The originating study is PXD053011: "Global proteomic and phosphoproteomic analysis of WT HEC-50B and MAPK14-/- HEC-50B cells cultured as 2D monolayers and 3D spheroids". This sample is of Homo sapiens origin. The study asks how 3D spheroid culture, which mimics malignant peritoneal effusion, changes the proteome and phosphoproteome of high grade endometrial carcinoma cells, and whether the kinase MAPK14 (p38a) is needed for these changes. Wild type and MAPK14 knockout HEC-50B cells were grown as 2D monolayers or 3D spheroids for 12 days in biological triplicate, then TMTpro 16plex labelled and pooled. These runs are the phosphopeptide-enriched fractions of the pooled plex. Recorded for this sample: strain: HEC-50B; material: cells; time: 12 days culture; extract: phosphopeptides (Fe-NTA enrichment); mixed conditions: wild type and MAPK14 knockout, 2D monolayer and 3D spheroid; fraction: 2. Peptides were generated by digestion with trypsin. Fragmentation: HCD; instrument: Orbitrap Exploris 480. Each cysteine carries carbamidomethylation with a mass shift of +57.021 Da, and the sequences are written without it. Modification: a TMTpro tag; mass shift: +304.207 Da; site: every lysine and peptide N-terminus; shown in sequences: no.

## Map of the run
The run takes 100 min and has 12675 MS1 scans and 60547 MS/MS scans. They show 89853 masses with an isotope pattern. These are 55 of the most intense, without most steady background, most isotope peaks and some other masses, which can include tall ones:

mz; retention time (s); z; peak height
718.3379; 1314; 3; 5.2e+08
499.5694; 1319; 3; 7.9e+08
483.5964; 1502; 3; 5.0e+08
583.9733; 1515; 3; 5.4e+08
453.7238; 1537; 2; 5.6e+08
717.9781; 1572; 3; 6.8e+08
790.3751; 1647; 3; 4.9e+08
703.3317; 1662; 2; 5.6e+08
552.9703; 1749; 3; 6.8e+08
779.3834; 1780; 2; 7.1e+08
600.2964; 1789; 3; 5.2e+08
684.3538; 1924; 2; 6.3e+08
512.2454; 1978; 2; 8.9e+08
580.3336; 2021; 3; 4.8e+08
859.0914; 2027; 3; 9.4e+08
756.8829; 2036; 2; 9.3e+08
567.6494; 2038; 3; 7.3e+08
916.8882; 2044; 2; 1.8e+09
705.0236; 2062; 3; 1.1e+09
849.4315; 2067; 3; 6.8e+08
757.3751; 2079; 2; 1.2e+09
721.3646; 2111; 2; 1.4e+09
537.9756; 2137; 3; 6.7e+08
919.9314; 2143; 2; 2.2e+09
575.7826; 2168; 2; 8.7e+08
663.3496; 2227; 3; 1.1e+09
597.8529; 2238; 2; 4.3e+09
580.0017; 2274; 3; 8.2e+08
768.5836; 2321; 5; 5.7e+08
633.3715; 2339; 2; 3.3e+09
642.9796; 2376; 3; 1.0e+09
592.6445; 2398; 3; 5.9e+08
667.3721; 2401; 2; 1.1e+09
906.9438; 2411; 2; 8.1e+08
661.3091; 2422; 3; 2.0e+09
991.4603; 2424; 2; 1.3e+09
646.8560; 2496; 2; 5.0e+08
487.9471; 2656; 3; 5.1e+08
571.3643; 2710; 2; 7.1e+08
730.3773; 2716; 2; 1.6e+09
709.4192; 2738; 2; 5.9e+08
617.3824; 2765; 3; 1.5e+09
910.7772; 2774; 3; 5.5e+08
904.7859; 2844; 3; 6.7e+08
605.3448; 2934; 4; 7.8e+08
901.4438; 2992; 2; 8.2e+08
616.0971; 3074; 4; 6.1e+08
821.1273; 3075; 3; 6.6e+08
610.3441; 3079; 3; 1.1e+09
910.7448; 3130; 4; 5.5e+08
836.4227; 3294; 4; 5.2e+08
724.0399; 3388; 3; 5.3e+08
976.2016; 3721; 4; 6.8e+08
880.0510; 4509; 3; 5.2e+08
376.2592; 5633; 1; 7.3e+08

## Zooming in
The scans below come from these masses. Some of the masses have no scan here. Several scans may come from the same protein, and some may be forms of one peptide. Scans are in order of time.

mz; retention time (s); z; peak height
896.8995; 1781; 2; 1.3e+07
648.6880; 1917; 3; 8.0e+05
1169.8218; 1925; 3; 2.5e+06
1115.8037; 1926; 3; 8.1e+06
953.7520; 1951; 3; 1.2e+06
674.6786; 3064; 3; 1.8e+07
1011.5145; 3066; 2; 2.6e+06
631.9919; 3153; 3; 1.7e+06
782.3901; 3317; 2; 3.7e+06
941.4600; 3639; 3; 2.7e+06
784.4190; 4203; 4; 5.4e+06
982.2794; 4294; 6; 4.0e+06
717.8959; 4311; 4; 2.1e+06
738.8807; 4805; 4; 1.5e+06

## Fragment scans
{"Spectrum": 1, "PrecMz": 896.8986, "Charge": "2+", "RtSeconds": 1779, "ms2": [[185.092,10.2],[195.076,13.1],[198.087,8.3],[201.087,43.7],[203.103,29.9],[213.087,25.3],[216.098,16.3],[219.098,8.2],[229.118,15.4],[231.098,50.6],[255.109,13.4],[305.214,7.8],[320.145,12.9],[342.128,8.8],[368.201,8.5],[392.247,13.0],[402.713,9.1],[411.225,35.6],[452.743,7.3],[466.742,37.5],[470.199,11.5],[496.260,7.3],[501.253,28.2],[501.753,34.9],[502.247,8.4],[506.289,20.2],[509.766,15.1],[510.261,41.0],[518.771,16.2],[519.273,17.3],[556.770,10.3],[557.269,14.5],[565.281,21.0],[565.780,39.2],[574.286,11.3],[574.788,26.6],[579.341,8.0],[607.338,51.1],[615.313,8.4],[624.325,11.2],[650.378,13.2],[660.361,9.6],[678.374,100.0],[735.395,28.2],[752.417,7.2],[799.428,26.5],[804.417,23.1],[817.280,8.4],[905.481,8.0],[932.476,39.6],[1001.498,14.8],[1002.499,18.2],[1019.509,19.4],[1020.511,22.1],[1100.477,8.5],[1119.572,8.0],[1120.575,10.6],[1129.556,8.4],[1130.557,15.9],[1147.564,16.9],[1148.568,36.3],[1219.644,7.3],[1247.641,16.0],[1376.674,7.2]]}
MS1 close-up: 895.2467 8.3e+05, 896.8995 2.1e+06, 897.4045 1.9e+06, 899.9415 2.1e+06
Peak assignments:
219.098  y2 +EA
320.145  y3 +T
392.247  b1 +S
506.289  b2 +N
607.338  b3 +T
678.374  b4 +A
735.395  b5 +G
201.087  y2-H2O
660.361  b4-H2O
804.417  b6-H3PO4
932.476  b7-H3PO4
1019.509  b8-H3PO4
1147.564  b9-H3PO4
579.341  a3
650.378  a4
305.214  tag ion
1020.511  b8-H3PO4 M+1
Best candidate: SNTAGS[+79.9663]QSQVETEA, confident
Source protein: Peptidyl-prolyl cis-trans isomerase FKBP4 (FKBP4, Q02790)

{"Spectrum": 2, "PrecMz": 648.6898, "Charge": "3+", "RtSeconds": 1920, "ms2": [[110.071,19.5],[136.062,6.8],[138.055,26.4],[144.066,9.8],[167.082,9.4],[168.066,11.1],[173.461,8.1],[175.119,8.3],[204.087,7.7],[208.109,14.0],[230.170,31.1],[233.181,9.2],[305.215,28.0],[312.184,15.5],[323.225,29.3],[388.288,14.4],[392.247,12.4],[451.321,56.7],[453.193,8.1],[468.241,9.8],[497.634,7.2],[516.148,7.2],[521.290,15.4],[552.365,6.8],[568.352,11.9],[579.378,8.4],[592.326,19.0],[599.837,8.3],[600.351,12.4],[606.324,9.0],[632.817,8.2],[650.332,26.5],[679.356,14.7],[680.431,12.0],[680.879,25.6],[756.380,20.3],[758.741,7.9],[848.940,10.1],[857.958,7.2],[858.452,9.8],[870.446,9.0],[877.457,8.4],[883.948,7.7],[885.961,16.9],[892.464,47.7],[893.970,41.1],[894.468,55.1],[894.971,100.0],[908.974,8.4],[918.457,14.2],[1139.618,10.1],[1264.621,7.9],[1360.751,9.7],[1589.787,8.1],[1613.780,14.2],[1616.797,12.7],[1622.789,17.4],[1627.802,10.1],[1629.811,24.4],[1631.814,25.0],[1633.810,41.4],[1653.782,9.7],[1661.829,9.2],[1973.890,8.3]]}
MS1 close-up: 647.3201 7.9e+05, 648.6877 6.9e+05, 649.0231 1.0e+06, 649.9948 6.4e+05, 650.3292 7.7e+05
Peak assignments:
451.321  y1 +K
579.378  y2 +Q
680.431  y3 +T
392.247  b1 +S
521.290  b2 +E
650.332  b3 +E
468.241  b5^2 +ER
632.817  b8^2 +VTE
918.457  b5-NH3
305.215  tag ion
Best candidate: SEEERVTETQK, confident
Source protein: Radixin (RDX, P35241)

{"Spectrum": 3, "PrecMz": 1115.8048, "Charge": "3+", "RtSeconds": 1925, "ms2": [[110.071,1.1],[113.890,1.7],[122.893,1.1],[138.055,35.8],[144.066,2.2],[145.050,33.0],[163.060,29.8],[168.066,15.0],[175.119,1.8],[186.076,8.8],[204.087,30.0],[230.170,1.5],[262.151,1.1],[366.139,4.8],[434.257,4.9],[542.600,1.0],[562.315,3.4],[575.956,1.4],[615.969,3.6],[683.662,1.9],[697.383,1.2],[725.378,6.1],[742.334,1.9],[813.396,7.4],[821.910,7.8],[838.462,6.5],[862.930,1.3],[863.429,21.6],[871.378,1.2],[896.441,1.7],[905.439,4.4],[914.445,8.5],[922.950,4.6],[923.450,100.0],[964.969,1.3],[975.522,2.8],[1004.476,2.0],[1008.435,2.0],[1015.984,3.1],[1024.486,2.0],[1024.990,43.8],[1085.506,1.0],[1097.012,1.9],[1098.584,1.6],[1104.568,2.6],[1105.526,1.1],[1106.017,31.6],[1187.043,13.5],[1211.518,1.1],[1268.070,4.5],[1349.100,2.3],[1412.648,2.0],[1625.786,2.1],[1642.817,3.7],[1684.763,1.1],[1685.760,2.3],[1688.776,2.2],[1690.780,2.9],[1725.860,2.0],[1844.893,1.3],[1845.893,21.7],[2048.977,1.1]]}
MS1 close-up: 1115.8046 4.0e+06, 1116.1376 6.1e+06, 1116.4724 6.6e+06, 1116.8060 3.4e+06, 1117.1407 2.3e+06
Peak assignments:
175.119  y1 +R
262.151  y2 +S
434.257  b1 +E
562.315  b2 +Q
725.378  b3 +Y
838.462  b4 +I
975.522  b5 +H
1104.568  b6 +E
697.383  a3
138.055  HexNAc fragment
144.066  HexNAc fragment
168.066  HexNAc-2H2O
186.076  HexNAc-H2O
204.087  HexNAc
366.139  HexHexNAc
615.969  Y1^3
683.662  Y2^3
821.910  Y0^2
923.450  Y1^2
1024.990  Y2^2
1106.017  Y3^2
1187.043  Y4^2
1268.070  Y5^2
1642.817  Y0
1845.893  Y1
2048.977  Y2
110.071  imm(H)
Best candidate: EQYIHEN[+1702.5813]YSR, probable
Source protein: Multifunctional procollagen lysine hydroxylase and glycosyltransferase LH3 (PLOD3, O60568)

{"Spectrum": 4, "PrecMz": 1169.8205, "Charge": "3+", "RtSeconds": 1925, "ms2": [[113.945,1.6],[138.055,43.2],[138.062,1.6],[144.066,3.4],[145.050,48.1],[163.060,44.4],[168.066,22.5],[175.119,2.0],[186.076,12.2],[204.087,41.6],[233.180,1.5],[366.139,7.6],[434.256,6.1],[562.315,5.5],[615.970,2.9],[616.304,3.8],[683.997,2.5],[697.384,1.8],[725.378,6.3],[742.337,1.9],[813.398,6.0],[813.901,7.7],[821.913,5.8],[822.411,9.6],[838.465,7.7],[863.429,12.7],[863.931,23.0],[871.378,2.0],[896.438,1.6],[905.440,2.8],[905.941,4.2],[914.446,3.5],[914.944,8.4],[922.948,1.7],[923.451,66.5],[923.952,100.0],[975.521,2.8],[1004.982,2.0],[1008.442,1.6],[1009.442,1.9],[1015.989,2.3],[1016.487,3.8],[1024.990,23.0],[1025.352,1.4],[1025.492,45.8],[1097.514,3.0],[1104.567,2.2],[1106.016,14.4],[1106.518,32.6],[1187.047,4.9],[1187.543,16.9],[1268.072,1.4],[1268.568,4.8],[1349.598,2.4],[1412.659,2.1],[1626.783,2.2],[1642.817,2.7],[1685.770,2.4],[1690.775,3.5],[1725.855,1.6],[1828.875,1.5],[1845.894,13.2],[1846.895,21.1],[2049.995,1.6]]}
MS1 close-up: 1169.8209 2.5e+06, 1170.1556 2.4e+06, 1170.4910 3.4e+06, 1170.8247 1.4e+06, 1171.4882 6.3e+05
Peak assignments:
175.119  y1 +R
434.256  b1 +E
562.315  b2 +Q
725.378  b3 +Y
838.465  b4 +I
975.521  b5 +H
1104.567  b6 +E
697.384  a3
138.055  HexNAc fragment
144.066  HexNAc fragment
168.066  HexNAc-2H2O
186.076  HexNAc-H2O
204.087  HexNAc
366.139  HexHexNAc
615.970  Y1^3
821.913  Y0^2
923.451  Y1^2
1024.990  Y2^2
1106.016  Y3^2
1187.047  Y4^2
1268.072  Y5^2
1642.817  Y0
1845.894  Y1
616.304  Y1^3 M+1
822.411  Y0^2 M+1
923.952  Y1^2 M+1
1025.492  Y2^2 M+1
1106.518  Y3^2 M+1
1846.895  Y1 M+1
Best candidate: EQYIHEN[+1864.6342]YSR, probable
Source protein: Multifunctional procollagen lysine hydroxylase and glycosyltransferase LH3 (PLOD3, O60568)

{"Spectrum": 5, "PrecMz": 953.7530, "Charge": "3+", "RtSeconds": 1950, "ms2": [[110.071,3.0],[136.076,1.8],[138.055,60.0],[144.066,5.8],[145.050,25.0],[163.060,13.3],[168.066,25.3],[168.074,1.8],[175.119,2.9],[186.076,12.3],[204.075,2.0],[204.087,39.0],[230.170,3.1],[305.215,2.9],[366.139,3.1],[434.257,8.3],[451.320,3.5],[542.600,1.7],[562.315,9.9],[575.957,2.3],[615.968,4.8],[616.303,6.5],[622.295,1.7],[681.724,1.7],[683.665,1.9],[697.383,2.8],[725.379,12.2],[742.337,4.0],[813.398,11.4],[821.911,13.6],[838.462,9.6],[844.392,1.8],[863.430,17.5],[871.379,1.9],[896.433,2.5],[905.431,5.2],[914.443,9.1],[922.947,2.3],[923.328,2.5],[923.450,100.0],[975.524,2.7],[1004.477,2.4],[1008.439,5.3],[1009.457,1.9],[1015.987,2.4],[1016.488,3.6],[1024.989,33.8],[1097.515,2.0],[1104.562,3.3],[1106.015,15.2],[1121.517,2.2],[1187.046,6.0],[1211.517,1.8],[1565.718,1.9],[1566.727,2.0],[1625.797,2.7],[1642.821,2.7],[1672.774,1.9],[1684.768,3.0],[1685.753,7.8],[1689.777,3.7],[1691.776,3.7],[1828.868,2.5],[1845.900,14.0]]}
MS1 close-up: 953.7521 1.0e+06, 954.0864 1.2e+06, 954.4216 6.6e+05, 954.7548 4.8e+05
Peak assignments:
175.119  y1 +R
434.257  b1 +E
562.315  b2 +Q
725.379  b3 +Y
838.462  b4 +I
975.524  b5 +H
1104.562  b6 +E
697.383  a3
138.055  HexNAc fragment
144.066  HexNAc fragment
168.066  HexNAc-2H2O
186.076  HexNAc-H2O
204.087  HexNAc
366.139  HexHexNAc
615.968  Y1^3
683.665  Y2^3
821.911  Y0^2
923.450  Y1^2
1024.989  Y2^2
1106.015  Y3^2
1187.046  Y4^2
1642.821  Y0
1845.900  Y1
110.071  imm(H)
136.076  imm(Y)
305.215  tag ion
616.303  Y1^3 M+1
Best candidate: EQYIHEN[+1216.4229]YSR, probable
Source protein: Multifunctional procollagen lysine hydroxylase and glycosyltransferase LH3 (PLOD3, O60568)

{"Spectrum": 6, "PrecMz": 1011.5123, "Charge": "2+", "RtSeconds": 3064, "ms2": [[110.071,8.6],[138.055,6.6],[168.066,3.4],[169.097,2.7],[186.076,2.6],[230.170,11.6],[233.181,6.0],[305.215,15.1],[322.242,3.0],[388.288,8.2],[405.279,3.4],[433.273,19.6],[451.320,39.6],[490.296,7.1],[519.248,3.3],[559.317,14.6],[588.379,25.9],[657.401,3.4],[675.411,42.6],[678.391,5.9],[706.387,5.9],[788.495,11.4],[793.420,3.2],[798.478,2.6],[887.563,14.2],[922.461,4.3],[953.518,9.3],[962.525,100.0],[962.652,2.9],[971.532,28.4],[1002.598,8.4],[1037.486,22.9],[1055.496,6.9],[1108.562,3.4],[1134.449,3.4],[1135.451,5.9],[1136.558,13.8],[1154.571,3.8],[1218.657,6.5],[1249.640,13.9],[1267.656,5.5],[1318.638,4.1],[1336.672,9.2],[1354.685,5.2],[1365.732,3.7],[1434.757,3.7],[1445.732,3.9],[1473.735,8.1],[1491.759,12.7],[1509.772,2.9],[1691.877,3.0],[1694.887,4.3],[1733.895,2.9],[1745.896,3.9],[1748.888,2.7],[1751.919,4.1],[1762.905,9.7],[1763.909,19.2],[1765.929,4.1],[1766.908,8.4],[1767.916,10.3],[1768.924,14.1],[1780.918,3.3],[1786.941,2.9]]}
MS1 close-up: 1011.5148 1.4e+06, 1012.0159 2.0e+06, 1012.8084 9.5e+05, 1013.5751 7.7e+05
Peak assignments:
451.320  y1 +K
588.379  y2 +H
675.411  y3 +S
788.495  y4 +I
887.563  y5 +V
1002.598  y6 +D
1218.657  y8 +SE
1365.732  y9 +F
433.273  b1 +Q
490.296  b2 +G
657.401  y3-H2O
1434.757  y10-H3PO4
559.317  b3-H3PO4
706.387  b4-H3PO4
793.420  b5-H3PO4
922.461  b6-H3PO4
1037.486  b7-H3PO4
1136.558  b8-H3PO4
1249.640  b9-H3PO4
1336.672  b10-H3PO4
1473.735  b11-H3PO4
405.279  a1
962.525  precursor-H3PO4^2
110.071  imm(H)
305.215  tag ion
Best candidate: QGS[+79.9663]FSEDVISHK, confident
Source protein: Microtubule-actin cross-linking factor 1, isoforms 1/2/3/4/5 (MACF1, Q9UPN3)

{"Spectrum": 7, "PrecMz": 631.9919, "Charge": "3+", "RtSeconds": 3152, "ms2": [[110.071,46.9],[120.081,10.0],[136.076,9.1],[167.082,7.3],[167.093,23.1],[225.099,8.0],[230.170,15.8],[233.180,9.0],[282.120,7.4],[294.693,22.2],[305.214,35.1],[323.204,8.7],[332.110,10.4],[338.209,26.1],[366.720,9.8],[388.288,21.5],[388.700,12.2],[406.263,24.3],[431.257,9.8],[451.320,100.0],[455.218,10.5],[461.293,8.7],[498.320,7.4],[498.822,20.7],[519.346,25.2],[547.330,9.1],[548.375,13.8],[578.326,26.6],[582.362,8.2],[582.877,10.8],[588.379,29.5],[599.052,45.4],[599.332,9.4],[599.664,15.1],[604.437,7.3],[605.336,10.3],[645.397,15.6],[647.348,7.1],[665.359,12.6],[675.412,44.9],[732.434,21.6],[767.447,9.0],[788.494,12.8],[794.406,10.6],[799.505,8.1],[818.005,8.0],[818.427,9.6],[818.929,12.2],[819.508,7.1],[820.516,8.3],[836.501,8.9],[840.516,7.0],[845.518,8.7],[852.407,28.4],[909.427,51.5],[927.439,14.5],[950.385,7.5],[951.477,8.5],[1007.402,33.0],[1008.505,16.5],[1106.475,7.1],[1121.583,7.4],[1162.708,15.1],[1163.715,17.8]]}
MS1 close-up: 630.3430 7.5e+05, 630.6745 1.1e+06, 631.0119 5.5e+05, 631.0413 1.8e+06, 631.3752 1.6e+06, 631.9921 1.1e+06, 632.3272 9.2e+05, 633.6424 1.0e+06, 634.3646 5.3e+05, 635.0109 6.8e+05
Against scan 6, the neutral mass is about 128.06 Da lighter. Recurring here: that scan's y1, y2, y3 and y4.
Peak assignments:
451.320  y1 +K
588.379  y2 +H
294.693  y2^2
675.412  y3 +S
338.209  y3^2
788.494  y4 +I
1007.402  b6
1106.475  b7 +V
431.257  b2-H3PO4
578.326  b3-H3PO4
665.359  b4-H3PO4
794.406  b5-H3PO4
909.427  b6-H3PO4
1008.505  b7-H3PO4
1121.583  b8-H3PO4
599.332  precursor-H3PO4^3
225.099  internal SH
332.110  internal SED
110.071  imm(H)
120.081  imm(F)
305.214  tag ion
599.664  precursor-H3PO4^3 M+1
Best candidate: GS[+79.9663]FSEDVISHK, probable; GSFS[+79.9663]EDVISHK, unlikely
The peaks do not settle the modification site.
Source protein: Microtubule-actin cross-linking factor 1, isoforms 1/2/3/4/5 (MACF1, Q9UPN3)

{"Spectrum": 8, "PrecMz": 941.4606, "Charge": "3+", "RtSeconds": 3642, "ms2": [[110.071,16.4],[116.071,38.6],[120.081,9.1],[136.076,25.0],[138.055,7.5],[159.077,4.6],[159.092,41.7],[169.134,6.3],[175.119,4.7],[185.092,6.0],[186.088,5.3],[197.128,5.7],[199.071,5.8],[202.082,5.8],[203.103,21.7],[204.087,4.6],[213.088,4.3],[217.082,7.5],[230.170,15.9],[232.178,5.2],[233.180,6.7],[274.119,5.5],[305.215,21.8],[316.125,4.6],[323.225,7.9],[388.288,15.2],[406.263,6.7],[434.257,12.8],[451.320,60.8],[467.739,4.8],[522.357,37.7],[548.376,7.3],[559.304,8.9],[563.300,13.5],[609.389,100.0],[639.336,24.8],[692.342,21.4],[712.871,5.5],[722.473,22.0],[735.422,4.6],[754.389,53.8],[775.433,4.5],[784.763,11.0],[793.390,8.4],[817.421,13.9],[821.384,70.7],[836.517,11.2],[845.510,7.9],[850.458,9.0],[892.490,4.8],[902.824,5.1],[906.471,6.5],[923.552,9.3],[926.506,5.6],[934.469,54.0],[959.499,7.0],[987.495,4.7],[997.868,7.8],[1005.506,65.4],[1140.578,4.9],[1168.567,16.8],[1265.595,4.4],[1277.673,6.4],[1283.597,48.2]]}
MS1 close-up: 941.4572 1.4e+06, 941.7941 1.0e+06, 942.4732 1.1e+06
Peak assignments:
451.320  y1 +K
522.357  y2 +A
609.389  y3 +S
722.473  y4 +I
836.517  y5 +N
923.552  y6 +S
434.257  b1 +E
563.300  b2 +E
692.342  b3 +E
821.384  b4 +E
934.469  b5 +L
1005.506  b6 +A
1168.567  b7 +Y
1283.597  b8 +D
987.495  b6-H2O
1265.595  b8-H2O
406.263  a1
793.390  a4
906.471  a5
1140.578  a7
159.077  internal SA
202.082  internal NS
274.119  internal WS
316.125  internal NNS
136.076  imm(Y)
159.092  imm(W)
305.215  tag ion
Best candidate: EEEELAYDWSDNNSNISAK, confident
Source protein: Microtubule-actin cross-linking factor 1, isoforms 1/2/3/4/5 (MACF1, Q9UPN3)

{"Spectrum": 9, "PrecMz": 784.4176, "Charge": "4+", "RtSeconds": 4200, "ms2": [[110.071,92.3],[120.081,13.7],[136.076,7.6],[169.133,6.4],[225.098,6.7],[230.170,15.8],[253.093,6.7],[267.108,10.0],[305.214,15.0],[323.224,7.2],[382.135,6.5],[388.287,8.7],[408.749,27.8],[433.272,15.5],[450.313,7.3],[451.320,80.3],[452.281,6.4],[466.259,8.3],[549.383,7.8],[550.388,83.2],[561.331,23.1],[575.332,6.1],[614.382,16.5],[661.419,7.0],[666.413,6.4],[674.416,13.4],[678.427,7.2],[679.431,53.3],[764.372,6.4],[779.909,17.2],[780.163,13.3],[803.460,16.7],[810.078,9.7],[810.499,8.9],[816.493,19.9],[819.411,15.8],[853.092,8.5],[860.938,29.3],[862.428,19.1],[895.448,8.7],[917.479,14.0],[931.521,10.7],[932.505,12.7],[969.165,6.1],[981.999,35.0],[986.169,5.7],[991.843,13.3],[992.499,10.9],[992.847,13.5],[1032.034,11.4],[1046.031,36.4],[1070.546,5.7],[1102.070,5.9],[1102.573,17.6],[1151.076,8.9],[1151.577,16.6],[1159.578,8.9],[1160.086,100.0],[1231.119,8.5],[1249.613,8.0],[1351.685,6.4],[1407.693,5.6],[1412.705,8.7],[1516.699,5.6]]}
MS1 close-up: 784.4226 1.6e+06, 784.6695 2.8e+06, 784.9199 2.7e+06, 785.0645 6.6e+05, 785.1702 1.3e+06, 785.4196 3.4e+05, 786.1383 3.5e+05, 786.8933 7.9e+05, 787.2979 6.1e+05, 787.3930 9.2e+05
Peak assignments:
451.320  y1 +K
550.388  y2 +V
679.431  y3 +E
816.493  y4 +H
408.749  y4^2
931.521  y5 +D
466.259  y5^2
1102.070  y16^2
1231.119  y18^2 +EE
1351.685  y20^2 +QL
433.272  b1 +Q
561.331  b2 +Q
674.416  b3 +L
803.460  b4 +E
932.505  b5 +E
1249.613  b8 +TSE
860.938  b12^2
917.479  b13^2 +L
981.999  b14^2 +E
1046.031  b15^2 +Q
1102.573  b16^2 +L
1160.086  b17^2 +D
819.411  b18^3 +H
862.428  b19^3 +E
895.448  b20^3 +V
661.419  y3-H2O
1151.076  b17-H2O^2
1151.577  b17-NH3^2
779.909  precursor-H2O^4
780.163  precursor-NH3^4
225.098  internal DH-CO
253.093  internal DH
267.108  internal HE
382.135  internal DHE
110.071  imm(H)
305.214  tag ion
Best candidate: QQLEETSEIRSDLEQLDHEVK, confident
Source protein: Microtubule-actin cross-linking factor 1, isoforms 1/2/3/4/5 (MACF1, Q9UPN3)

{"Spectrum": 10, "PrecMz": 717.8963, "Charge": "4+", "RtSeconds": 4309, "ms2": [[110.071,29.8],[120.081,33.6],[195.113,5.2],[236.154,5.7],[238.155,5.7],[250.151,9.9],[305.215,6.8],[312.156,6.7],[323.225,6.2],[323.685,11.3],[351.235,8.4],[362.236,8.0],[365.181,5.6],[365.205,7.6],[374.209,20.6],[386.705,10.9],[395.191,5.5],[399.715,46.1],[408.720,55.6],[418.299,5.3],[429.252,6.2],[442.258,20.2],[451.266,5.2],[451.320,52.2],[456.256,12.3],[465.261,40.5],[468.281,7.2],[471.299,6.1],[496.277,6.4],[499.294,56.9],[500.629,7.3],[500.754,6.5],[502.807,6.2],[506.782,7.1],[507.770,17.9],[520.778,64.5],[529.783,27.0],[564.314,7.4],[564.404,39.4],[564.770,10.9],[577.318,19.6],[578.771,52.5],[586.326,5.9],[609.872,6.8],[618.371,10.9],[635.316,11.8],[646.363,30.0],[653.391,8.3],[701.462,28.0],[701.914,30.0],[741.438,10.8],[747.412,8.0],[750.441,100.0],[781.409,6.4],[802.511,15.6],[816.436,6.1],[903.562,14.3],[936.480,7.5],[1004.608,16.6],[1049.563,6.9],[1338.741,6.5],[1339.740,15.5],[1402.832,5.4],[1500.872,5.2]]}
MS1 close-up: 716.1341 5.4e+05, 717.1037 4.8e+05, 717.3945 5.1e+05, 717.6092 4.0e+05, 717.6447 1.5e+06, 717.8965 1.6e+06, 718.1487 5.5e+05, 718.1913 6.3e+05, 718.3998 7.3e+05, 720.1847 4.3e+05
Peak assignments:
451.320  y1 +K
564.404  y2 +L
701.462  y3 +H
351.235  y3^2
802.511  y4 +T
903.562  y5 +T
1004.608  y6 +T
502.807  y6^2
609.872  y8^2 +TL
653.391  y9^2 +S
1402.832  y10 +P
701.914  y10^2
468.281  y10^3
750.441  y11^2 +P
500.629  y11^3
362.236  b1 +G
499.294  b2 +H
250.151  b2^2
646.363  b3 +F
323.685  b3^2
747.412  b4 +T
374.209  b4^2
578.771  b7^2 +S[+79.9663]LE
635.316  b8^2 +L
741.438  y11-H2O^2
365.205  b4-H2O^2
816.436  b5-H3PO4
408.720  b5-H3PO4^2
465.261  b6-H3PO4^2
529.783  b7-H3PO4^2
586.326  b8-H3PO4^2
471.299  a2
618.371  a3
195.113  internal PP
496.277  internal PPSTL
110.071  imm(H)
120.081  imm(F)
305.215  tag ion
Best candidate: GHFTS[+79.9663]LELVPPSTLTTTHLK as its M+1 isotope, confident
Source protein: Microtubule-actin cross-linking factor 1, isoforms 1/2/3/4/5 (MACF1, Q9UPN3)

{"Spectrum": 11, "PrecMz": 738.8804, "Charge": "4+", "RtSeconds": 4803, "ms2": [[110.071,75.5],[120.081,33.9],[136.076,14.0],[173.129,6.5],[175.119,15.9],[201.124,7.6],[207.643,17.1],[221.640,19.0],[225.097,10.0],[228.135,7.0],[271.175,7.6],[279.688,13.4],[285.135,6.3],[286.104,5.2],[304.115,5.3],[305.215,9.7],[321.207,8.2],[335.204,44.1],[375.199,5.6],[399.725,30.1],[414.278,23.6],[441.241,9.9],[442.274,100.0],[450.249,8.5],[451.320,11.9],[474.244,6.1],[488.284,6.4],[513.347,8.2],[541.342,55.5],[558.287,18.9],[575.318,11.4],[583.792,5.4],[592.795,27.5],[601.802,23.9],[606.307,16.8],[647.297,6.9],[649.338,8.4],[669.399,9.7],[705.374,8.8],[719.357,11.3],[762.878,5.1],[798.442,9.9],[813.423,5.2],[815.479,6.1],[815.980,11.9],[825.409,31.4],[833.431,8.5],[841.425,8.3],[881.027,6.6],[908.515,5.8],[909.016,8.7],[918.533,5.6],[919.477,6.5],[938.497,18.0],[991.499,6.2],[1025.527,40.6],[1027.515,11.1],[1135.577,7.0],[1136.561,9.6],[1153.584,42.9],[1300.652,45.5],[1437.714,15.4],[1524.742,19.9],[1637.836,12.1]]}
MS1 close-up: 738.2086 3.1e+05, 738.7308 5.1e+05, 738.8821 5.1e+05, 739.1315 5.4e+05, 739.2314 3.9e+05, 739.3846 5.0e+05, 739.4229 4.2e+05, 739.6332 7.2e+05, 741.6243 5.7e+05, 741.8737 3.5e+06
Peak assignments:
175.119  y1 +R
375.199  y3 +AE
488.284  y4 +L
575.318  y5 +S
825.409  y7 +SY
938.497  y8 +L
1025.527  y9 +S
1153.584  y10 +Q
1300.652  y11 +F
1437.714  y12 +H
719.357  y12^2
1524.742  y13 +S
762.878  y13^2
1637.836  y14 +L
919.477  y16^2 +SI
1027.515  y18^2 +TD
442.274  b1 +H
221.640  b1^2
541.342  b2 +V
271.175  b2^2
669.399  b3 +Q
335.204  b3^2
798.442  b4 +E
399.725  b4^2
450.249  b5^2 +T
558.287  b7^2 +TD
601.802  b8^2 +S
1135.577  y10-H2O
1136.561  y10-NH3
441.241  b5-H2O^2
592.795  b8-H2O^2
649.338  b9-H2O^2
414.278  a1
513.347  a2
173.129  internal SI-CO
201.124  internal SI
225.097  internal SH
228.135  internal VQ
285.135  internal HF
286.104  internal TDS-H2O
304.115  internal TDS
110.071  imm(H)
120.081  imm(F)
136.076  imm(Y)
305.215  tag ion
Best candidate: HVQETTDSILSHFQSLSYSLAER, confident
Source protein: Microtubule-actin cross-linking factor 1, isoforms 1/2/3/4/5 (MACF1, Q9UPN3)

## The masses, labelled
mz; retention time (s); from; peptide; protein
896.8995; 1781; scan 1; SNTAGS[+79.9663]QSQVETEA; FKBP4
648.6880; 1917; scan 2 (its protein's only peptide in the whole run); SEEERVTETQK; RDX (rests on one peptide)
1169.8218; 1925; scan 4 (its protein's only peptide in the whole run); EQYIHEN[+1864.6342]YSR; PLOD3 (rests on one peptide)
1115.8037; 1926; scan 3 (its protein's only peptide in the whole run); EQYIHEN[+1702.5813]YSR; PLOD3 (rests on one peptide)
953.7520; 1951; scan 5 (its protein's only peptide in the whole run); EQYIHEN[+1216.4229]YSR; PLOD3 (rests on one peptide)
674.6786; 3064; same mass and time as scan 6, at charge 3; QGS[+79.9663]FSEDVISHK; MACF1
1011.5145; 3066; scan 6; QGS[+79.9663]FSEDVISHK; MACF1
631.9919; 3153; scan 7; GS[+79.9663]FSEDVISHK (site uncertain); MACF1
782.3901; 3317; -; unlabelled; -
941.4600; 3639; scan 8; EEEELAYDWSDNNSNISAK; MACF1
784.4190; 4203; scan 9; QQLEETSEIRSDLEQLDHEVK; MACF1
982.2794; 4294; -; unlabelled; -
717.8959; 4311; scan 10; GHFTS[+79.9663]LELVPPSTLTTTHLK as its M+1 isotope; MACF1
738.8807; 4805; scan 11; HVQETTDSILSHFQSLSYSLAER; MACF1

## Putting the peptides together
- Scans 6, 7, 8, 9, 10 and 11: 6 peptides of Microtubule-actin cross-linking factor 1, isoforms 1/2/3/4/5 (MACF1, Q9UPN3). These scans cover residues 530-549, 700-718, 3925-3936, 4081-4103 and 4726-4746 of its 7388 residues.